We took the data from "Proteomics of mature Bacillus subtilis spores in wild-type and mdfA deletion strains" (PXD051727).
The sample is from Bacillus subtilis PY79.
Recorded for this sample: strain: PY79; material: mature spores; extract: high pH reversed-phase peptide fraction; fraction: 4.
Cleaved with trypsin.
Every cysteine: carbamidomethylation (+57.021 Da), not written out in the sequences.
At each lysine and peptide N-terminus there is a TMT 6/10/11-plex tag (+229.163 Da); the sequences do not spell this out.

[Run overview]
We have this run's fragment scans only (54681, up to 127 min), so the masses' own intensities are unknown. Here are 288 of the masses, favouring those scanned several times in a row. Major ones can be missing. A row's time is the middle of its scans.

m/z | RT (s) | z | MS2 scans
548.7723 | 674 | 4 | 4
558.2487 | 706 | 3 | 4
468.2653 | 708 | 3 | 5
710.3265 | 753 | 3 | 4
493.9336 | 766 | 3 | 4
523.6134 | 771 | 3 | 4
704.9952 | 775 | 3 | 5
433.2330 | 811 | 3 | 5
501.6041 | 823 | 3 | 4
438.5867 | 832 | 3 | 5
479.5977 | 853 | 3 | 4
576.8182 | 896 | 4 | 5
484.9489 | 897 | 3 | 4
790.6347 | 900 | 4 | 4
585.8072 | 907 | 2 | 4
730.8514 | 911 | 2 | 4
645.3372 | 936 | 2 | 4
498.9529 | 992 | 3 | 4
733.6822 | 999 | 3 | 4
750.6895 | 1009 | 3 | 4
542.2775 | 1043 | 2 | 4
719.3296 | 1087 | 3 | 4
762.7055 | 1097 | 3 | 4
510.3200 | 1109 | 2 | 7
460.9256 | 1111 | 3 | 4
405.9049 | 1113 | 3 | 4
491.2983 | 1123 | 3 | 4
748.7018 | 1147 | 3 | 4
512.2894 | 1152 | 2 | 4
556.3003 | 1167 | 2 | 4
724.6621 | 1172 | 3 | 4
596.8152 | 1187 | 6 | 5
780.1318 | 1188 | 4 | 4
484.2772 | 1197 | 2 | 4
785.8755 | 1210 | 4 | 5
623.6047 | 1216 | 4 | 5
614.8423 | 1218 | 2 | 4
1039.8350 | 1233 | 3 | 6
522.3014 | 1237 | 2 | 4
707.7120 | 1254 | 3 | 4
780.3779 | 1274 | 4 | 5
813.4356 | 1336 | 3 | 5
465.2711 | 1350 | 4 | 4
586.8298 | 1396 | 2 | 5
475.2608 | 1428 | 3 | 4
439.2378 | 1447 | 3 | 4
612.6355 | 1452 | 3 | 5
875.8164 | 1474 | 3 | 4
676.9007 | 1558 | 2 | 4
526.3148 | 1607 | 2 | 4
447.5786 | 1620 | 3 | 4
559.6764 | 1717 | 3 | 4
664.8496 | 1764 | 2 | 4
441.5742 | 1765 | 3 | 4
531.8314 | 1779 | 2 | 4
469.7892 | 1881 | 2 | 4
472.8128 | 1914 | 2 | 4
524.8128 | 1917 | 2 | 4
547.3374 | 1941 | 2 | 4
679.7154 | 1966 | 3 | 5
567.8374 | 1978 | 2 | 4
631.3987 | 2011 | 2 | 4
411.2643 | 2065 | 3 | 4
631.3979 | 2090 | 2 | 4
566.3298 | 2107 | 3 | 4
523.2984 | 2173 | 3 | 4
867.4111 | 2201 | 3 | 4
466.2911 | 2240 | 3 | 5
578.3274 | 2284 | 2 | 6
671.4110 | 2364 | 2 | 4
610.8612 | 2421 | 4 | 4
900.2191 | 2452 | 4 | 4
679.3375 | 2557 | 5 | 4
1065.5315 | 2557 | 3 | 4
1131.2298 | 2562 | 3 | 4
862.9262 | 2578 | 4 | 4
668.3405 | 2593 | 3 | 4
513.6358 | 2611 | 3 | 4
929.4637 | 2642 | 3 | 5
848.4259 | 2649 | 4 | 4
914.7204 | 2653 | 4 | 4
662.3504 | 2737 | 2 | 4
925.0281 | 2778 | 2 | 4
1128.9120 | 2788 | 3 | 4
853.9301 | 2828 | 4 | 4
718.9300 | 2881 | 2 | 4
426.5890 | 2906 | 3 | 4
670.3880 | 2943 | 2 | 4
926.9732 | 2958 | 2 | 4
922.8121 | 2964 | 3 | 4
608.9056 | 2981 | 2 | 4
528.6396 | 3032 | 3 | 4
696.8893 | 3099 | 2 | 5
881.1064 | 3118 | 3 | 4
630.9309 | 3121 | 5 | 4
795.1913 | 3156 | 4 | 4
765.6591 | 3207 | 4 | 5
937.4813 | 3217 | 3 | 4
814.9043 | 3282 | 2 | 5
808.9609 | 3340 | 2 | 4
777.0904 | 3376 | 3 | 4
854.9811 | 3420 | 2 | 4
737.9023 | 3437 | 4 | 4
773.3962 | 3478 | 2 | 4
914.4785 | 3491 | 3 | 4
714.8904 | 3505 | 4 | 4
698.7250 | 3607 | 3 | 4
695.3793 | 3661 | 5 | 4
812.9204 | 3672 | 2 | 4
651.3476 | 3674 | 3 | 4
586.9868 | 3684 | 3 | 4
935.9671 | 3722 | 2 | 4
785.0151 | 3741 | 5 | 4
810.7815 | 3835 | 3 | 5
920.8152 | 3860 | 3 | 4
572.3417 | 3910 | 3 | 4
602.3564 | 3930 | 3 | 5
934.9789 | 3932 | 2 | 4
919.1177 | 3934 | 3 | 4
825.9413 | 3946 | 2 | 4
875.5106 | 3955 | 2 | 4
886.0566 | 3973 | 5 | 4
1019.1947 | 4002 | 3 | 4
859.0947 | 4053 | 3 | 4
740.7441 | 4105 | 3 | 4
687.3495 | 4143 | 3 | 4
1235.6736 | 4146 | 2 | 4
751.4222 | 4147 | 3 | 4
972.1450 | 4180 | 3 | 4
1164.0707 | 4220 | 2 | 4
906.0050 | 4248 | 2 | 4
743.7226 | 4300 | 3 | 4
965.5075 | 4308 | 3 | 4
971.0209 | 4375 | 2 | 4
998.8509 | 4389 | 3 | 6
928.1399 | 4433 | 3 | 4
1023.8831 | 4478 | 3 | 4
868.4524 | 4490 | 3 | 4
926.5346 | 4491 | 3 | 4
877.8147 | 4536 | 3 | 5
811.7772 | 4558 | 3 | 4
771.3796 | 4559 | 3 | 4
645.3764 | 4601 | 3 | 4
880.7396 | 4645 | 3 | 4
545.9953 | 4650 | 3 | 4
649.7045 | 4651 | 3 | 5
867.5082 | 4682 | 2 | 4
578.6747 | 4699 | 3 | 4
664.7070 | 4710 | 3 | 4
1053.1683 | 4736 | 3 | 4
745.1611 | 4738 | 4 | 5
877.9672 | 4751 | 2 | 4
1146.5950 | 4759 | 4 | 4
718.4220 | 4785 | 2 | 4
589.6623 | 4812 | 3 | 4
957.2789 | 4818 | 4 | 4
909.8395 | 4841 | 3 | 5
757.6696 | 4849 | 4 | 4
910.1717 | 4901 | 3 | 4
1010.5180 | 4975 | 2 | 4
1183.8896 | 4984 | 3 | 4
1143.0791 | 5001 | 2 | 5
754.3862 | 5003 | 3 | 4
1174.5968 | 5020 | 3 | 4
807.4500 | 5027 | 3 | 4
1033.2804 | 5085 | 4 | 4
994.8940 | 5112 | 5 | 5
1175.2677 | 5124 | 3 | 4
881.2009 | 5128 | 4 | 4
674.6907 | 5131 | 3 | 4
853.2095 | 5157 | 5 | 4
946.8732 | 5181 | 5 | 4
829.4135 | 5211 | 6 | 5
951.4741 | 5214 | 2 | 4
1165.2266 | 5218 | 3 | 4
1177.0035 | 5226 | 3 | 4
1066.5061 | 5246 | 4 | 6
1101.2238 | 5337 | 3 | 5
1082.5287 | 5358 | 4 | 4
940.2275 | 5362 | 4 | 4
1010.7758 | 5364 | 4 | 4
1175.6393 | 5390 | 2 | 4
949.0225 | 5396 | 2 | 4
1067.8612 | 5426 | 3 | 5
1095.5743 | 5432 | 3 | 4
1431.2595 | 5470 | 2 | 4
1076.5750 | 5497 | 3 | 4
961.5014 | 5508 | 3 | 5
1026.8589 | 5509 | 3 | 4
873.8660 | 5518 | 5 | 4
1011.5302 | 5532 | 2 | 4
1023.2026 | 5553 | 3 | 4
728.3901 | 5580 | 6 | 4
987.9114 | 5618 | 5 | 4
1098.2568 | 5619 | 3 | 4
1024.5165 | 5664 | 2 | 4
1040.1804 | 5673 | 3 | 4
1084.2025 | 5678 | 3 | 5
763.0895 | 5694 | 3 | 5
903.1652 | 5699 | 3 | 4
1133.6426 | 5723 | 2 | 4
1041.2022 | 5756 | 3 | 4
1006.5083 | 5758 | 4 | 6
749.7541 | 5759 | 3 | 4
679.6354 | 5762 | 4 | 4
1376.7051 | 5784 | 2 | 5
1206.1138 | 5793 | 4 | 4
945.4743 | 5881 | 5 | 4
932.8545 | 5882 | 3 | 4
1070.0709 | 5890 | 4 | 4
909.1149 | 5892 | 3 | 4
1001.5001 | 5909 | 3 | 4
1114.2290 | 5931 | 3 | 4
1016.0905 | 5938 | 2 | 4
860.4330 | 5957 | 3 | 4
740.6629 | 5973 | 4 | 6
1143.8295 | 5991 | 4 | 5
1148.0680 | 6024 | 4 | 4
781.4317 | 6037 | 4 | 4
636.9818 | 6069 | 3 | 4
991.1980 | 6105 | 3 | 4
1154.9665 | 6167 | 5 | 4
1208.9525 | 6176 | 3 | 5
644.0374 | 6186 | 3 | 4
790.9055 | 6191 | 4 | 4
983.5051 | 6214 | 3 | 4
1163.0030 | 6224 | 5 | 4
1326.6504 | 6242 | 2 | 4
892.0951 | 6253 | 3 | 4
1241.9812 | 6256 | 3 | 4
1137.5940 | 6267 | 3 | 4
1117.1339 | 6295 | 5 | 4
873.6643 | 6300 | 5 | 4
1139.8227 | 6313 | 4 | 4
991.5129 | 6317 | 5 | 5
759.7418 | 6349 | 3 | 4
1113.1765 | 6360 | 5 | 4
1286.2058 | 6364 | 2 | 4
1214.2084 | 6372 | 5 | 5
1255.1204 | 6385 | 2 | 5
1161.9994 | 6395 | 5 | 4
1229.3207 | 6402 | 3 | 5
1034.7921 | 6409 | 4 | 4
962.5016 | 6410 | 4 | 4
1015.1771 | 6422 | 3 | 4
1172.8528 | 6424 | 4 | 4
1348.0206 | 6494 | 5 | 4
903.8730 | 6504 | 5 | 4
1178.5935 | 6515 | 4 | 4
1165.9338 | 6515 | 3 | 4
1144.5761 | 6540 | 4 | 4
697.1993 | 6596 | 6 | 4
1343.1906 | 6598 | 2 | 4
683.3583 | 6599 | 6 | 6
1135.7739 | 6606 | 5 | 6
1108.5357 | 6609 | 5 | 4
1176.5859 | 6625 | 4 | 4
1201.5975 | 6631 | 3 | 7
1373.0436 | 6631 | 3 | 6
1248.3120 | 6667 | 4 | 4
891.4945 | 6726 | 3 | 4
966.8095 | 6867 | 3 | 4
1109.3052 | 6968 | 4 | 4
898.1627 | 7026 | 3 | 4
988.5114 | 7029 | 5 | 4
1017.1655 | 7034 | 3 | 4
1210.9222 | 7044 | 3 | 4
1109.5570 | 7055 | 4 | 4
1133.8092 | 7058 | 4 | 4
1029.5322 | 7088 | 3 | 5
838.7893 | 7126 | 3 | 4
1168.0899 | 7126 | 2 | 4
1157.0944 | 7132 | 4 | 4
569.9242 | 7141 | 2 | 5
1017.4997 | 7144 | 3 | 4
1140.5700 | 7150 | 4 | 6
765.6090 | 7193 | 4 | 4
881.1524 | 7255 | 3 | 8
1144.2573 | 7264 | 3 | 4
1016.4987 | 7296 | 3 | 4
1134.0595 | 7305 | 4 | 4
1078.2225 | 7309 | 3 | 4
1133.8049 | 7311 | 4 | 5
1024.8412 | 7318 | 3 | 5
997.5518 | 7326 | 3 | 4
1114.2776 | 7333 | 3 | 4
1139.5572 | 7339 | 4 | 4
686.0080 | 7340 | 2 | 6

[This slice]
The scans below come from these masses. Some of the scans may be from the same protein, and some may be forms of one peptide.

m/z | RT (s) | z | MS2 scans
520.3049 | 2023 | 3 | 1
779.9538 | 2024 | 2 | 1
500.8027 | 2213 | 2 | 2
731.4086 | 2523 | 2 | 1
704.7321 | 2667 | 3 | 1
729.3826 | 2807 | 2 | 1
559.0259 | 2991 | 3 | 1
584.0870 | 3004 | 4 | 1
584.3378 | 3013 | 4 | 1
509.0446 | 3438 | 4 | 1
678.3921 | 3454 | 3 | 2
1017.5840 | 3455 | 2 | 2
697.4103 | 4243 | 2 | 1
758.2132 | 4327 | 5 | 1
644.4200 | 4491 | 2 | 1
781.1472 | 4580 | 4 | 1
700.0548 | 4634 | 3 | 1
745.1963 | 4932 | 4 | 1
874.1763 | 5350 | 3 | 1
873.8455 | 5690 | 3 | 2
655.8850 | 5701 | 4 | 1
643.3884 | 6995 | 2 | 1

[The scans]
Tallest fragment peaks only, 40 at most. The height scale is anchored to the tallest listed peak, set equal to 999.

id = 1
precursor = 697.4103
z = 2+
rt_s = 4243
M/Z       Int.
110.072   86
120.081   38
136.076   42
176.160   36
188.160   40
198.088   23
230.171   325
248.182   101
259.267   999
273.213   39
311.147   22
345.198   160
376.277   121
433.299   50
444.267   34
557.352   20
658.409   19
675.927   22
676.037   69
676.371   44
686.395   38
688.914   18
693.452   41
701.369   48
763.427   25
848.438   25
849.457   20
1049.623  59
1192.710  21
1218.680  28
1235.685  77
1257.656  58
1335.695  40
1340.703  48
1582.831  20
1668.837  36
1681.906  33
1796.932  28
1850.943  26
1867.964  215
Possible peptides:
  N[+0.9840]LQDFIGK, 99%
Source protein: Lon protease 1 (lon1, P37945)
Marked peaks: 376.277 is y1, 433.299 is y2, 693.452 is y4, 1049.623 is y7, 345.198 is b1, 701.369 is b4, 848.438 is b5, 120.081 is imm F, 230.171 is whole tag

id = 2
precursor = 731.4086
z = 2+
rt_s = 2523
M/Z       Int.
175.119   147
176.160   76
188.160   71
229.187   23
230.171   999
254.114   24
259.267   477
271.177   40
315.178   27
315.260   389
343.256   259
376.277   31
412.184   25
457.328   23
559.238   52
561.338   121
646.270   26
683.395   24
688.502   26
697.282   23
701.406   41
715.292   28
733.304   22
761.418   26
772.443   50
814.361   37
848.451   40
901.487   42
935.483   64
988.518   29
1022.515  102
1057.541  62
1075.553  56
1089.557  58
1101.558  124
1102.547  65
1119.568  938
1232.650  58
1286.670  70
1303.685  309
Possible peptides:
  IPSSSAESSVIR, 99%
Source protein: Lon protease 1 (lon1, P37945)
Marked peaks: 175.119 is y1, 561.338 is y5, 761.418 is y7, 848.451 is y8, 935.483 is y9, 1022.515 is y10, 1119.568 is y11, 343.256 is b1, 701.406 is b5, 772.443 is b6, 901.487 is b7, 988.518 is b8, 1075.553 is b9, 271.177 is y2-NH3, 1101.558 is y11-H2O, 1102.547 is y11-NH3, 683.395 is b5-H2O, 1057.541 is b9-H2O, 315.260 is a1, 559.238 is internal PSSSAE, 230.171 is whole tag

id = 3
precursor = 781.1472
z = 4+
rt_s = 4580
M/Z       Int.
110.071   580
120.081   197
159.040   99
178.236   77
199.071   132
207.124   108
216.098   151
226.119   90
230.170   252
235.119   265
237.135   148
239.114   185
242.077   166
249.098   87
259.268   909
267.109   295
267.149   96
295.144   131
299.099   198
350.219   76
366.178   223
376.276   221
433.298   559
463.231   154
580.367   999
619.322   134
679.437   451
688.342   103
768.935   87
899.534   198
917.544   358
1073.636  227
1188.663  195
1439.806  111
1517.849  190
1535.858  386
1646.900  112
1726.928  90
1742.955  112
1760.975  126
Possible peptides: no confident match

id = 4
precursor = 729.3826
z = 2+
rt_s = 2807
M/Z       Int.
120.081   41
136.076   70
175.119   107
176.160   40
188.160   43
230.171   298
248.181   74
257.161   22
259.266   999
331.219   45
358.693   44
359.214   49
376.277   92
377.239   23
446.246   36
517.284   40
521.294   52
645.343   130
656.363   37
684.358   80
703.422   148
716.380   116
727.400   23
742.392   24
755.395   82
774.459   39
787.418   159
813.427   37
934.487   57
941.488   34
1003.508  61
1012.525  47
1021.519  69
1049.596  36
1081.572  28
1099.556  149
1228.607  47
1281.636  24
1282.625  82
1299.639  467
Possible peptides:
  ESAQAAFSYVR, 99%
Source protein: Lon protease 1 (lon1, P37945)
Marked peaks: 175.119 is y1, 742.392 is y6, 813.427 is y7, 941.488 is y8, 1012.525 is y9, 1099.556 is y10, 359.214 is b1, 446.246 is b2, 517.284 is b3, 645.343 is b4, 716.380 is b5, 787.418 is b6, 934.487 is b7, 1021.519 is b8, 257.161 is y2-NH3, 1003.508 is b8-H2O, 331.219 is a1, 120.081 is imm F, 136.076 is imm Y, 230.171 is whole tag
Probably mixed in: FGSYAPTEK/2 at m/z 729.41, with 376.277 is y1, 521.294 is b3, 684.358 is b4, 703.422 is y4, 755.395 is b5, 774.459 is y5, 1081.572 is y8

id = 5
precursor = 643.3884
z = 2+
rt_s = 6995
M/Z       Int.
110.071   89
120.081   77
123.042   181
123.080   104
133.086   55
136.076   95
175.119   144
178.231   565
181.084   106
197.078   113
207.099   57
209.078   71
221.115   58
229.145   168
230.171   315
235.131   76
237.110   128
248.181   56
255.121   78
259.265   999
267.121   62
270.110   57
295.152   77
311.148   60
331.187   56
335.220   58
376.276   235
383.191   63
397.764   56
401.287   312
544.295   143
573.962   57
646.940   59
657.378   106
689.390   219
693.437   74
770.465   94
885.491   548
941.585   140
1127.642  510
Possible peptides:
  DQAILDIIR, 85%
Source protein: Lon protease 1 (lon1, P37945)
Marked peaks: 175.119 is y1, 401.287 is y3, 941.585 is y8, 544.295 is b3, 657.378 is b4, 770.465 is b5, 885.491 is b6, 230.171 is whole tag

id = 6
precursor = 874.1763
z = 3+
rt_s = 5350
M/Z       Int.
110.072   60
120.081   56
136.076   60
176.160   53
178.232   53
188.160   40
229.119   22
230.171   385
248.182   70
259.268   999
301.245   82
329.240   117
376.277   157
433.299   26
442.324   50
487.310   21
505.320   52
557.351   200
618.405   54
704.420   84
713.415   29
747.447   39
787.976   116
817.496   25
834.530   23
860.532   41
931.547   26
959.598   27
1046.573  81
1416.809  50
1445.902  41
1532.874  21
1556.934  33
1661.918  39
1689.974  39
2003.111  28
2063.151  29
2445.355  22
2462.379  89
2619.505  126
Possible peptides:
  VIDFINN[+0.9840]EKEVLEIEK, 99%
Source protein: Lon protease 1 (lon1, P37945)
Marked peaks: 376.277 is y1, 505.320 is y2, 618.405 is y3, 747.447 is y4, 860.532 is y5, 959.598 is y6, 1445.902 is y8, 787.976 is y9++, 1689.974 is y10, 329.240 is b1, 442.324 is b2, 557.351 is b3, 704.420 is b4, 931.547 is b6, 1046.573 is b7, 1532.874 is b9, 1661.918 is b10, 2003.111 is b13, 487.310 is y2-H2O, 1556.934 is y9-H2O, 301.245 is a1, 229.119 is internal ID, 120.081 is imm F, 230.171 is whole tag

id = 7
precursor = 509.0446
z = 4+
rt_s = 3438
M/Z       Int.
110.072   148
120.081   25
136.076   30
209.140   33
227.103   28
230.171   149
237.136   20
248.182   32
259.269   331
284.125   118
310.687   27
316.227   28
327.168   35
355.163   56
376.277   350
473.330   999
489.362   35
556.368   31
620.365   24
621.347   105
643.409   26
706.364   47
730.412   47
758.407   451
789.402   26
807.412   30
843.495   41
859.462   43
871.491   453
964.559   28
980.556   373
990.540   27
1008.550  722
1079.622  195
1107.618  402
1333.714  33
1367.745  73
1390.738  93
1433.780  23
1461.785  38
Possible peptides:
  YDIHIHVPEGAVPK, 99%
Source protein: Lon protease 1 (lon1, P37945)
Marked peaks: 376.277 is y1, 473.330 is y2, 621.347 is b3, 758.407 is b4, 871.491 is b5, 1008.550 is b6, 1107.618 is b7, 1333.714 is b9, 1390.738 is b10, 1461.785 is b11, 990.540 is b6-H2O, 730.412 is a4, 843.495 is a5, 980.556 is a6, 1079.622 is a7, 1433.780 is a11, 209.140 is internal HV-CO, 227.103 is internal PE, 237.136 is internal HV, 284.125 is internal PEG, 355.163 is internal PEGA, 110.072 is imm H, 136.076 is imm Y, 230.171 is whole tag

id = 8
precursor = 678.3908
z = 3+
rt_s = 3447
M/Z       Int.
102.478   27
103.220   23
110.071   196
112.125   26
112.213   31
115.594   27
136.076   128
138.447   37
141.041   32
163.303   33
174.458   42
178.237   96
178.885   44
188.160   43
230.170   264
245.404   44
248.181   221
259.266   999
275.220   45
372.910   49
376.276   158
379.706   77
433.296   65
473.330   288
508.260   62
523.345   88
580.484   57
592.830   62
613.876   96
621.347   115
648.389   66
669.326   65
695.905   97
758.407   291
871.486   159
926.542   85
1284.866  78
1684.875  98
The same neutral mass as scan 7, at another charge and at about the same time. Shared peaks include that scan's b3, b4, b5, y1 and y2.
Possible peptides:
  YDIHIHVPEGAVPK, 99%
Source protein: Lon protease 1 (lon1, P37945)
Marked peaks: 376.276 is y1, 473.330 is y2, 926.542 is y7, 508.260 is b2, 621.347 is b3, 758.407 is b4, 379.706 is b4++, 871.486 is b5, 110.071 is imm H, 136.076 is imm Y, 230.170 is whole tag

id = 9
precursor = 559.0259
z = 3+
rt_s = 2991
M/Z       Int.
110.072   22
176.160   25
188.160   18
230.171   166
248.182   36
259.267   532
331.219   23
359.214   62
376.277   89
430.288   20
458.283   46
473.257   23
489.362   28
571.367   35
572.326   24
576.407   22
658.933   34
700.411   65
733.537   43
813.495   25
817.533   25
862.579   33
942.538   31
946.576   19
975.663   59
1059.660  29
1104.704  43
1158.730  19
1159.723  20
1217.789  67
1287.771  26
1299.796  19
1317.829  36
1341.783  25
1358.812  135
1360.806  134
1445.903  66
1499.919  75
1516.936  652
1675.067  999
Possible peptides:
  EVLEIEKK, 99%
Source protein: Lon protease 1 (lon1, P37945)
Marked peaks: 376.277 is y1, 733.537 is y2, 862.579 is y3, 975.663 is y4, 1104.704 is y5, 1217.789 is y6, 658.933 is y7++, 359.214 is b1, 458.283 is b2, 571.367 is b3, 700.411 is b4, 813.495 is b5, 942.538 is b6, 1299.796 is b7, 331.219 is a1, 430.288 is a2, 1675.067 is precursor, 230.171 is whole tag

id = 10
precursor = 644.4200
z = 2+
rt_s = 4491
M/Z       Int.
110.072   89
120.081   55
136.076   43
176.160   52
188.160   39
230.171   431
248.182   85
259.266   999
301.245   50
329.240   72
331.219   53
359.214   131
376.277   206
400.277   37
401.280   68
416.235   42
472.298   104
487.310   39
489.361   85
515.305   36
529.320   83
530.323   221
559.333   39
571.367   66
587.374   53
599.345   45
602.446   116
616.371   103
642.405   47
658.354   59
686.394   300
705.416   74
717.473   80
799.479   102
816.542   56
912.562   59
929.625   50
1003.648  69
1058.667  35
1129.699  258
Possible peptides:
  ELVDILK, 99%
Source protein: 6-phospho-beta-glucosidase GmuD (gmuD, O05508)
Marked peaks: 376.277 is y1, 489.361 is y2, 602.446 is y3, 717.473 is y4, 816.542 is y5, 929.625 is y6, 359.214 is b1, 472.298 is b2, 571.367 is b3, 686.394 is b4, 799.479 is b5, 912.562 is b6, 331.219 is a1, 230.171 is whole tag

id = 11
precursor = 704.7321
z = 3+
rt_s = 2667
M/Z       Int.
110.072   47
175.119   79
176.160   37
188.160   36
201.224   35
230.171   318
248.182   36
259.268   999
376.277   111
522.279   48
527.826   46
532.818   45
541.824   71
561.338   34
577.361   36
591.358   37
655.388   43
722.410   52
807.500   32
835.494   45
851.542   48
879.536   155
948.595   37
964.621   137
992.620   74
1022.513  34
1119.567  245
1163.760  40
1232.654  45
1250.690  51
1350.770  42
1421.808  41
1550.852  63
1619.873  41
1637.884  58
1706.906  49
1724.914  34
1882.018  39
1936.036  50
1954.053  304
Possible peptides:
  YEKIPSSSAESSVIR via the M+1 peak, 99%
Source protein: Lon protease 1 (lon1, P37945)
Marked peaks: 175.119 is y1, 561.338 is y5, 1022.513 is y10, 1119.567 is y11, 1232.654 is y12, 522.279 is b2, 879.536 is b3, 992.620 is b4, 1350.770 is b8, 1421.808 is b9, 1550.852 is b10, 1637.884 is b11, 1724.914 is b12, 1619.873 is b11-H2O, 1706.906 is b12-H2O, 851.542 is a3, 964.621 is a4, 230.171 is whole tag

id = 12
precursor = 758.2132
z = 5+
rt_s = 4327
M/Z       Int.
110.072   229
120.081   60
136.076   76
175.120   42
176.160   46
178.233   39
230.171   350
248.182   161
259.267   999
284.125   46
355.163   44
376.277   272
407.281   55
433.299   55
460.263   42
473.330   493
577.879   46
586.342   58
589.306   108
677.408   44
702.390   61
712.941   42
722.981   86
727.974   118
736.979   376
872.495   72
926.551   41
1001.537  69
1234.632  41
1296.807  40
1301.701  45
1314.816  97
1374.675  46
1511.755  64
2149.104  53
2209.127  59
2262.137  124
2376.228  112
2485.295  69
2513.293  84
Compared with scan 8, the neutral mass is about 1753.88 Da heavier. Recurring here: scan 8's y1, y2 and y7. Moved by the same mass: scan 8's b2 to 2262.137 (b15 here).
Possible peptides:
  TEELGIEPDFHEKYDIHIHVPEGAVPK, 90%
Source protein: Lon protease 1 (lon1, P37945)
Marked peaks: 376.277 is y1, 473.330 is y2, 926.551 is y7, 460.263 is b2, 589.306 is b3, 702.390 is b4, 872.495 is b6, 1001.537 is b7, 2262.137 is b15, 284.125 is internal PEG, 355.163 is internal PEGA, 110.072 is imm H, 120.081 is imm F, 136.076 is imm Y, 230.171 is whole tag

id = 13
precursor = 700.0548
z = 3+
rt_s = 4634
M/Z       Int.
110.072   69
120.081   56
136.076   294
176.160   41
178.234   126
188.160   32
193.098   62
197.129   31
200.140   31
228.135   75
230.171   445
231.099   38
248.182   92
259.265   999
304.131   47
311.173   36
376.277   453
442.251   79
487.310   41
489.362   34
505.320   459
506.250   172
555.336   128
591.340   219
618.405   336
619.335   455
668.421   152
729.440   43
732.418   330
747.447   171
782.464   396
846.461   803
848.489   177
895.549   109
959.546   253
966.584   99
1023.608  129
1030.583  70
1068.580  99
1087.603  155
Possible peptides:
  M[+15.9949]EIINIAGYTEIEK, 99%
Source protein: Lon protease 1 (lon1, P37945)
Marked peaks: 376.277 is y1, 505.320 is y2, 618.405 is y3, 747.447 is y4, 848.489 is y5, 1068.580 is y7, 506.250 is b2, 619.335 is b3, 732.418 is b4, 846.461 is b5, 959.546 is b6, 1030.583 is b7, 1087.603 is b8, 487.310 is y2-H2O, 729.440 is y4-H2O, 442.251 is b2-CH4SO, 555.336 is b3-CH4SO, 668.421 is b4-CH4SO, 782.464 is b5-CH4SO, 895.549 is b6-CH4SO, 966.584 is b7-CH4SO, 1023.608 is b8-CH4SO, 591.340 is a3, 200.140 is internal IN-CO, 228.135 is internal IN, 231.099 is internal TE, 136.076 is imm Y, 230.171 is whole tag

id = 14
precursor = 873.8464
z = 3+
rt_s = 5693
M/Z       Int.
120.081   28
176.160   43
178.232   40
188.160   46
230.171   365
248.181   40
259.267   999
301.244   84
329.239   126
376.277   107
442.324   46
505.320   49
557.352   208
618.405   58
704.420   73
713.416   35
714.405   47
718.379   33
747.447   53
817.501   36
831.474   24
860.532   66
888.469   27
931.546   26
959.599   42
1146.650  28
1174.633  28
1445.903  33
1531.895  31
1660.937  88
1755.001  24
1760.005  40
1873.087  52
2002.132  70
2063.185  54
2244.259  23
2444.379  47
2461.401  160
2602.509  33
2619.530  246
Against scan 6, the neutral mass is about 0.99 Da lighter. The peaks in common include that scan's b6, y1, y2, y3, y4, y5, y6 and y8. Shifted by that mass: that scan's b9 to 1531.895, b10 to 1660.937, b13 to 2002.132.
Possible peptides:
  VIDFINNEKEVLEIEK, 99%
Source protein: Lon protease 1 (lon1, P37945)
Marked peaks: 376.277 is y1, 505.320 is y2, 618.405 is y3, 747.447 is y4, 860.532 is y5, 959.599 is y6, 1445.903 is y8, 2063.185 is y13, 329.239 is b1, 442.324 is b2, 557.352 is b3, 704.420 is b4, 817.501 is b5, 931.546 is b6, 1174.633 is b8, 1531.895 is b9, 1660.937 is b10, 1760.005 is b11, 1873.087 is b12, 2002.132 is b13, 2244.259 is b15, 301.244 is a1, 2619.530 is precursor, 120.081 is imm F, 230.171 is whole tag

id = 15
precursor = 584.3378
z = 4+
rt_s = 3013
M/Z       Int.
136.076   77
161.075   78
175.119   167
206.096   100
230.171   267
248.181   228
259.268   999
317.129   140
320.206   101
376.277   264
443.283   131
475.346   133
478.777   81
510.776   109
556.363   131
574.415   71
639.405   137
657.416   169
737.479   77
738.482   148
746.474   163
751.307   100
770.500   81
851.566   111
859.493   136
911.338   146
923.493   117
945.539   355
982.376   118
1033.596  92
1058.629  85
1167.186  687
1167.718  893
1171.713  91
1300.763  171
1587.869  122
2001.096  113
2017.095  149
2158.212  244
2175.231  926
Possible peptides:
  DKQDILETADVKDR via the M+1 peak, 90%
Source protein: Lon protease 1 (lon1, P37945)
Marked peaks: 175.119 is y1, 746.474 is y4, 1033.596 is y7, 945.539 is b4, 1058.629 is b5, 1171.713 is b6, 1300.763 is b7, 1587.869 is b10, 230.171 is whole tag

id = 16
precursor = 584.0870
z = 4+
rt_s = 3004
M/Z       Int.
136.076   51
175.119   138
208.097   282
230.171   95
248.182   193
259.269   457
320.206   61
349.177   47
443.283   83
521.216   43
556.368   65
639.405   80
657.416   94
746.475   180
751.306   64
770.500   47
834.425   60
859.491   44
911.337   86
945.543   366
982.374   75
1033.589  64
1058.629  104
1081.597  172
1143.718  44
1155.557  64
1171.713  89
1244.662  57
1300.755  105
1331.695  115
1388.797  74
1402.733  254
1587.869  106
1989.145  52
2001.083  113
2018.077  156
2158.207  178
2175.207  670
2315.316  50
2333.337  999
Possible peptides:
  DKQDILETADVKDR, 99%
Source protein: Lon protease 1 (lon1, P37945)
Marked peaks: 175.119 is y1, 746.475 is y4, 1033.589 is y7, 1388.797 is y10, 1989.145 is y13, 945.543 is b4, 1058.629 is b5, 1171.713 is b6, 1300.755 is b7, 1587.869 is b10, 1143.718 is a6, 2333.337 is precursor, 230.171 is whole tag
Probably mixed in: VNITLACTECGER/3 at m/z 584.63, with 443.283 is b2, 521.216 is y4, 556.368 is b3, 657.416 is b4, 751.306 is y6, 770.500 is b5, 911.337 is y7, 982.374 is y8

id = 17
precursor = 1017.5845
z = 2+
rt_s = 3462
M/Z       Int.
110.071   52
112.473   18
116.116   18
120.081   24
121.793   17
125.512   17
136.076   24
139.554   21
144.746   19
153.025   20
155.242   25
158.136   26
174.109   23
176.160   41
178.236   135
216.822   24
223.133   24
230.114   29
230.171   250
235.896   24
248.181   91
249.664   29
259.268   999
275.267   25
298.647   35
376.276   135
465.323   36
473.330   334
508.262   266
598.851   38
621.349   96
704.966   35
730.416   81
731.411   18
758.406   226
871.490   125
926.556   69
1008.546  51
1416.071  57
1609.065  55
Possible peptides:
  YDIHIHVPEGAVPK via the M+1 peak, 99%
Source protein: Lon protease 1 (lon1, P37945)
Marked peaks: 376.276 is y1, 473.330 is y2, 926.556 is y7, 508.262 is b2, 621.349 is b3, 758.406 is b4, 871.490 is b5, 1008.546 is b6, 110.071 is imm H, 136.076 is imm Y, 230.171 is whole tag

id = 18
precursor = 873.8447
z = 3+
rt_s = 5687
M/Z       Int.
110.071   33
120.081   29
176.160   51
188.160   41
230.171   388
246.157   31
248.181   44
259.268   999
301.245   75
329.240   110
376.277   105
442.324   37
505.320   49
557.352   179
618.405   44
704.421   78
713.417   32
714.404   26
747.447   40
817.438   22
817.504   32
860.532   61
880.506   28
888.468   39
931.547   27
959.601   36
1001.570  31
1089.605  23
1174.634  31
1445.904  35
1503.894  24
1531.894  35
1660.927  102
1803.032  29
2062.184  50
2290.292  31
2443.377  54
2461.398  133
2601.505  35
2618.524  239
The same precursor as scan 14 and at about the same time. The peaks in common include that scan's b10, y1, y2, y3, y4, y5, y6 and y8.
Possible peptides:
  VIDFINNEKEVLEIEK, 99%
Source protein: Lon protease 1 (lon1, P37945)
Marked peaks: 376.277 is y1, 505.320 is y2, 618.405 is y3, 747.447 is y4, 860.532 is y5, 959.601 is y6, 1445.904 is y8, 1803.032 is y11, 1089.605 is y14++, 329.240 is b1, 442.324 is b2, 557.352 is b3, 704.421 is b4, 817.504 is b5, 931.547 is b6, 1174.634 is b8, 1531.894 is b9, 1660.927 is b10, 880.506 is b11++, 1001.570 is b13++, 301.245 is a1, 1503.894 is a9, 120.081 is imm F, 230.171 is whole tag

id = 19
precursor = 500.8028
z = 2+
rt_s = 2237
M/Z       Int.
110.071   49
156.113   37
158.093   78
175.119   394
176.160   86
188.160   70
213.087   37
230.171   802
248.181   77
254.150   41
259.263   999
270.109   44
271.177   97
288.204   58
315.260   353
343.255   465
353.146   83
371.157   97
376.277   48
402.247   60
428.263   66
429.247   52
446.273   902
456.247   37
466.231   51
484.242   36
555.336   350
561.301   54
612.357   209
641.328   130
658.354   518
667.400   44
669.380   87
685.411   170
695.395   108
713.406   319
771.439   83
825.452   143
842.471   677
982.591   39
Possible peptides:
  LPN[+0.9840]GTIR, 98%
Source protein: Lon protease 1 (lon1, P37945) (or a close relative)
Marked peaks: 175.119 is y1, 288.204 is y2, 446.273 is y4, 561.301 is y5, 658.354 is y6, 343.255 is b1, 555.336 is b3, 612.357 is b4, 713.406 is b5, 158.093 is y1-NH3, 271.177 is y2-NH3, 428.263 is y4-H2O, 429.247 is y4-NH3, 641.328 is y6-NH3, 695.395 is b5-H2O, 315.260 is a1, 685.411 is a5, 213.087 is internal PN[+0.9840], 270.109 is internal PN[+0.9840]G, 371.157 is internal PN[+0.9840]GT, 484.242 is internal PN[+0.9840]GTI, 230.171 is whole tag

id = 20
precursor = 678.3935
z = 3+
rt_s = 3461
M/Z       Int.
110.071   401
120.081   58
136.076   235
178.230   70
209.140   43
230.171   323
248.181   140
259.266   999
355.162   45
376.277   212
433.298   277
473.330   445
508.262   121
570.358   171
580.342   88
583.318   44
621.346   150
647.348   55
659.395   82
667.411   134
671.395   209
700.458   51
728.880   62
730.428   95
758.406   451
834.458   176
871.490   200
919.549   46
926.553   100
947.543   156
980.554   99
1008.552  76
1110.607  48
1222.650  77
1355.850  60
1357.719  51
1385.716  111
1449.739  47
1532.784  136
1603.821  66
The same precursor as scan 8 and at about the same time. The peaks in common include scan 8's b2, b3, b4, b5, y1, y2 and y7.
Possible peptides:
  YDIHIHVPEGAVPK, 99%
Source protein: Lon protease 1 (lon1, P37945)
Marked peaks: 376.277 is y1, 473.330 is y2, 700.458 is y5, 926.553 is y7, 508.262 is b2, 621.346 is b3, 758.406 is b4, 871.490 is b5, 1008.552 is b6, 980.554 is a6, 355.162 is internal PEGA, 110.071 is imm H, 136.076 is imm Y, 230.171 is whole tag

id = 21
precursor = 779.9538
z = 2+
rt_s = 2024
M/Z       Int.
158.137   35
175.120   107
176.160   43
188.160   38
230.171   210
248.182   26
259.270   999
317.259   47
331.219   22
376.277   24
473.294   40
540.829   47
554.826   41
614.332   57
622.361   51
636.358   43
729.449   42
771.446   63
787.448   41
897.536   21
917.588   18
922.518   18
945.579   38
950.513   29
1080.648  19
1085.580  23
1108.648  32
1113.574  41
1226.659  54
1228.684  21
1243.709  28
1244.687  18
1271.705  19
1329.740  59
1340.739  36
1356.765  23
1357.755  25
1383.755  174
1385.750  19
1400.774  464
Possible peptides:
  TQKEYYLR, 99%
Source protein: Lon protease 1 (lon1, P37945)
Marked peaks: 175.120 is y1, 614.332 is y4, 1228.684 is y7, 331.219 is b1, 945.579 is b4, 473.294 is b4++, 1108.648 is b5, 554.826 is b5++, 1271.705 is b6, 636.358 is b6++, 917.588 is a4, 1080.648 is a5, 1243.709 is a6, 771.446 is precursor-NH3++, 230.171 is whole tag

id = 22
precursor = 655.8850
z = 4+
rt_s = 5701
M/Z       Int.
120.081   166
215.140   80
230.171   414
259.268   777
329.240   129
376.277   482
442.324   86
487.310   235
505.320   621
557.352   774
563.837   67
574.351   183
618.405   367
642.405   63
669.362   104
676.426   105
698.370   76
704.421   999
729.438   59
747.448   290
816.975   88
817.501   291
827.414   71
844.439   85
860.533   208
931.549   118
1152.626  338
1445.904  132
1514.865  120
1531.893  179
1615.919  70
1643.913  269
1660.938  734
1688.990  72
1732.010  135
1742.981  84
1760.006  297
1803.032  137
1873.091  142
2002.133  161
Possible peptides:
  VIDFINNEKEVLEIEK via the M+1 peak, 99%
Source protein: Lon protease 1 (lon1, P37945)
Marked peaks: 376.277 is y1, 505.320 is y2, 618.405 is y3, 747.448 is y4, 860.533 is y5, 1445.904 is y8, 1688.990 is y10, 1803.032 is y11, 329.240 is b1, 442.324 is b2, 557.352 is b3, 704.421 is b4, 817.501 is b5, 931.549 is b6, 1531.893 is b9, 1660.938 is b10, 1760.006 is b11, 1873.091 is b12, 2002.133 is b13, 487.310 is y2-H2O, 729.438 is y4-H2O, 1514.865 is b9-NH3, 1643.913 is b10-NH3, 1742.981 is b11-NH3, 676.426 is a4, 1732.010 is a11, 120.081 is imm F, 230.171 is whole tag

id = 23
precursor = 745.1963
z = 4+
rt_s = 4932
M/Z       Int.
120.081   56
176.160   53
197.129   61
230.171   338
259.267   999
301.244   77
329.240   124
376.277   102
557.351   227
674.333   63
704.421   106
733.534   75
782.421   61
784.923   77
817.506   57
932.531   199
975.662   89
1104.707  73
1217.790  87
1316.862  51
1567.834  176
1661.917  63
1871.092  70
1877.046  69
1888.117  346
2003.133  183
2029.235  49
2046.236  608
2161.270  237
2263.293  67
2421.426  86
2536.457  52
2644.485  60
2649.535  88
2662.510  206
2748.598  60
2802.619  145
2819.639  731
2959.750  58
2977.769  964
Against scan 6, the neutral mass is about 357.25 Da heavier. Shared peaks include scan 6's b1, b3, b4, b10, b13 and y1. Moved by the same mass: that scan's y3 to 975.662 (y4 here), y4 to 1104.707 (y5 here), y5 to 1217.790 (y6 here), y6 to 1316.862 (y7 here).
Possible peptides:
  VIDFIN[+0.9840]NEKEVLEIEKK, 95%
Source protein: Lon protease 1 (lon1, P37945)
Marked peaks: 376.277 is y1, 733.534 is y2, 975.662 is y4, 1104.707 is y5, 1217.790 is y6, 1316.862 is y7, 2046.236 is y11, 2161.270 is y12, 2421.426 is y14, 2536.457 is y15, 2649.535 is y16, 329.240 is b1, 557.351 is b3, 704.421 is b4, 817.506 is b5, 932.531 is b6, 1661.917 is b10, 2003.133 is b13, 2029.235 is y11-NH3, 301.244 is a1, 2977.769 is precursor, 120.081 is imm F, 230.171 is whole tag

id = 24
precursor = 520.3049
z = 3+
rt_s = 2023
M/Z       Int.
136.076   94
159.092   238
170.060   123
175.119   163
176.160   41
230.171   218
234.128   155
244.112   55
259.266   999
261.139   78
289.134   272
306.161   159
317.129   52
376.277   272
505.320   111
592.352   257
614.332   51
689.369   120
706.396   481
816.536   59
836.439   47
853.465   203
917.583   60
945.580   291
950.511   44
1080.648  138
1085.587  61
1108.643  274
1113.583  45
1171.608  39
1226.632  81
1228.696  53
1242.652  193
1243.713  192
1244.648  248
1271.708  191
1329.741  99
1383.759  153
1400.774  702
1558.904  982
The same neutral mass as scan 21, in a different charge state and at about the same time. Recurring here: that scan's b4, b5, b6, y1, y4 and y7.
Possible peptides:
  TQKEYYLR, 90%
Source protein: Lon protease 1 (lon1, P37945)
Marked peaks: 175.119 is y1, 614.332 is y4, 1228.696 is y7, 816.536 is b3, 945.580 is b4, 1108.643 is b5, 1271.708 is b6, 917.583 is a4, 1080.648 is a5, 1243.713 is a6, 1558.904 is precursor, 136.076 is imm Y, 230.171 is whole tag

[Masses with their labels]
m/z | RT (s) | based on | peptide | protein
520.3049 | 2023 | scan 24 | TQKEYYLR | lon1
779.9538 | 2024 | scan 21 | TQKEYYLR | lon1
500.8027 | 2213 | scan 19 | LPN[+0.9840]GTIR | lon1 (or a close relative)
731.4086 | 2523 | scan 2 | IPSSSAESSVIR | lon1
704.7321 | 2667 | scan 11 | YEKIPSSSAESSVIR via the M+1 peak | lon1
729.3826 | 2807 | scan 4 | ESAQAAFSYVR | lon1
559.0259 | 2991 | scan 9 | EVLEIEKK | lon1
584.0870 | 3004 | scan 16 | DKQDILETADVKDR | lon1
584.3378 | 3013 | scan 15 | DKQDILETADVKDR via the M+1 peak | lon1
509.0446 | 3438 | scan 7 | YDIHIHVPEGAVPK | lon1
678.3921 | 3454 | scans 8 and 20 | YDIHIHVPEGAVPK | lon1
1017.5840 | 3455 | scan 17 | YDIHIHVPEGAVPK via the M+1 peak | lon1
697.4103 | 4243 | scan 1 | N[+0.9840]LQDFIGK | lon1
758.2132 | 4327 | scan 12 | TEELGIEPDFHEKYDIHIHVPEGAVPK | lon1
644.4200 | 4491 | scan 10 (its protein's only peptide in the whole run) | ELVDILK | gmuD (rests on one peptide)
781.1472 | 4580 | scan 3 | unassigned | -
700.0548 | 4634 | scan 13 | M[+15.9949]EIINIAGYTEIEK | lon1
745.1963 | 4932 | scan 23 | VIDFIN[+0.9840]NEKEVLEIEKK | lon1
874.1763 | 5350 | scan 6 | VIDFINN[+0.9840]EKEVLEIEK | lon1
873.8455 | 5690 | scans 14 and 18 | VIDFINNEKEVLEIEK | lon1
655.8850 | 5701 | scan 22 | VIDFINNEKEVLEIEK via the M+1 peak | lon1
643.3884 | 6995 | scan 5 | DQAILDIIR | lon1

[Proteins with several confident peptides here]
- Scans 1, 2, 4, 5, 6, 7, 8, 9, 11, 12, 13, 14, 15, 16, 17, 18, 19, 20, 21, 22, 23 and 24: 14 peptides of Lon protease 1 (lon1, P37945). These scans cover residues 81-87, 177-190, 194-210, 222-229, 276-290, 484-497, 524-532, 572-579, 634-644 and 647-673 of its 774 residues. 1 of the peptides could also come from a close relative.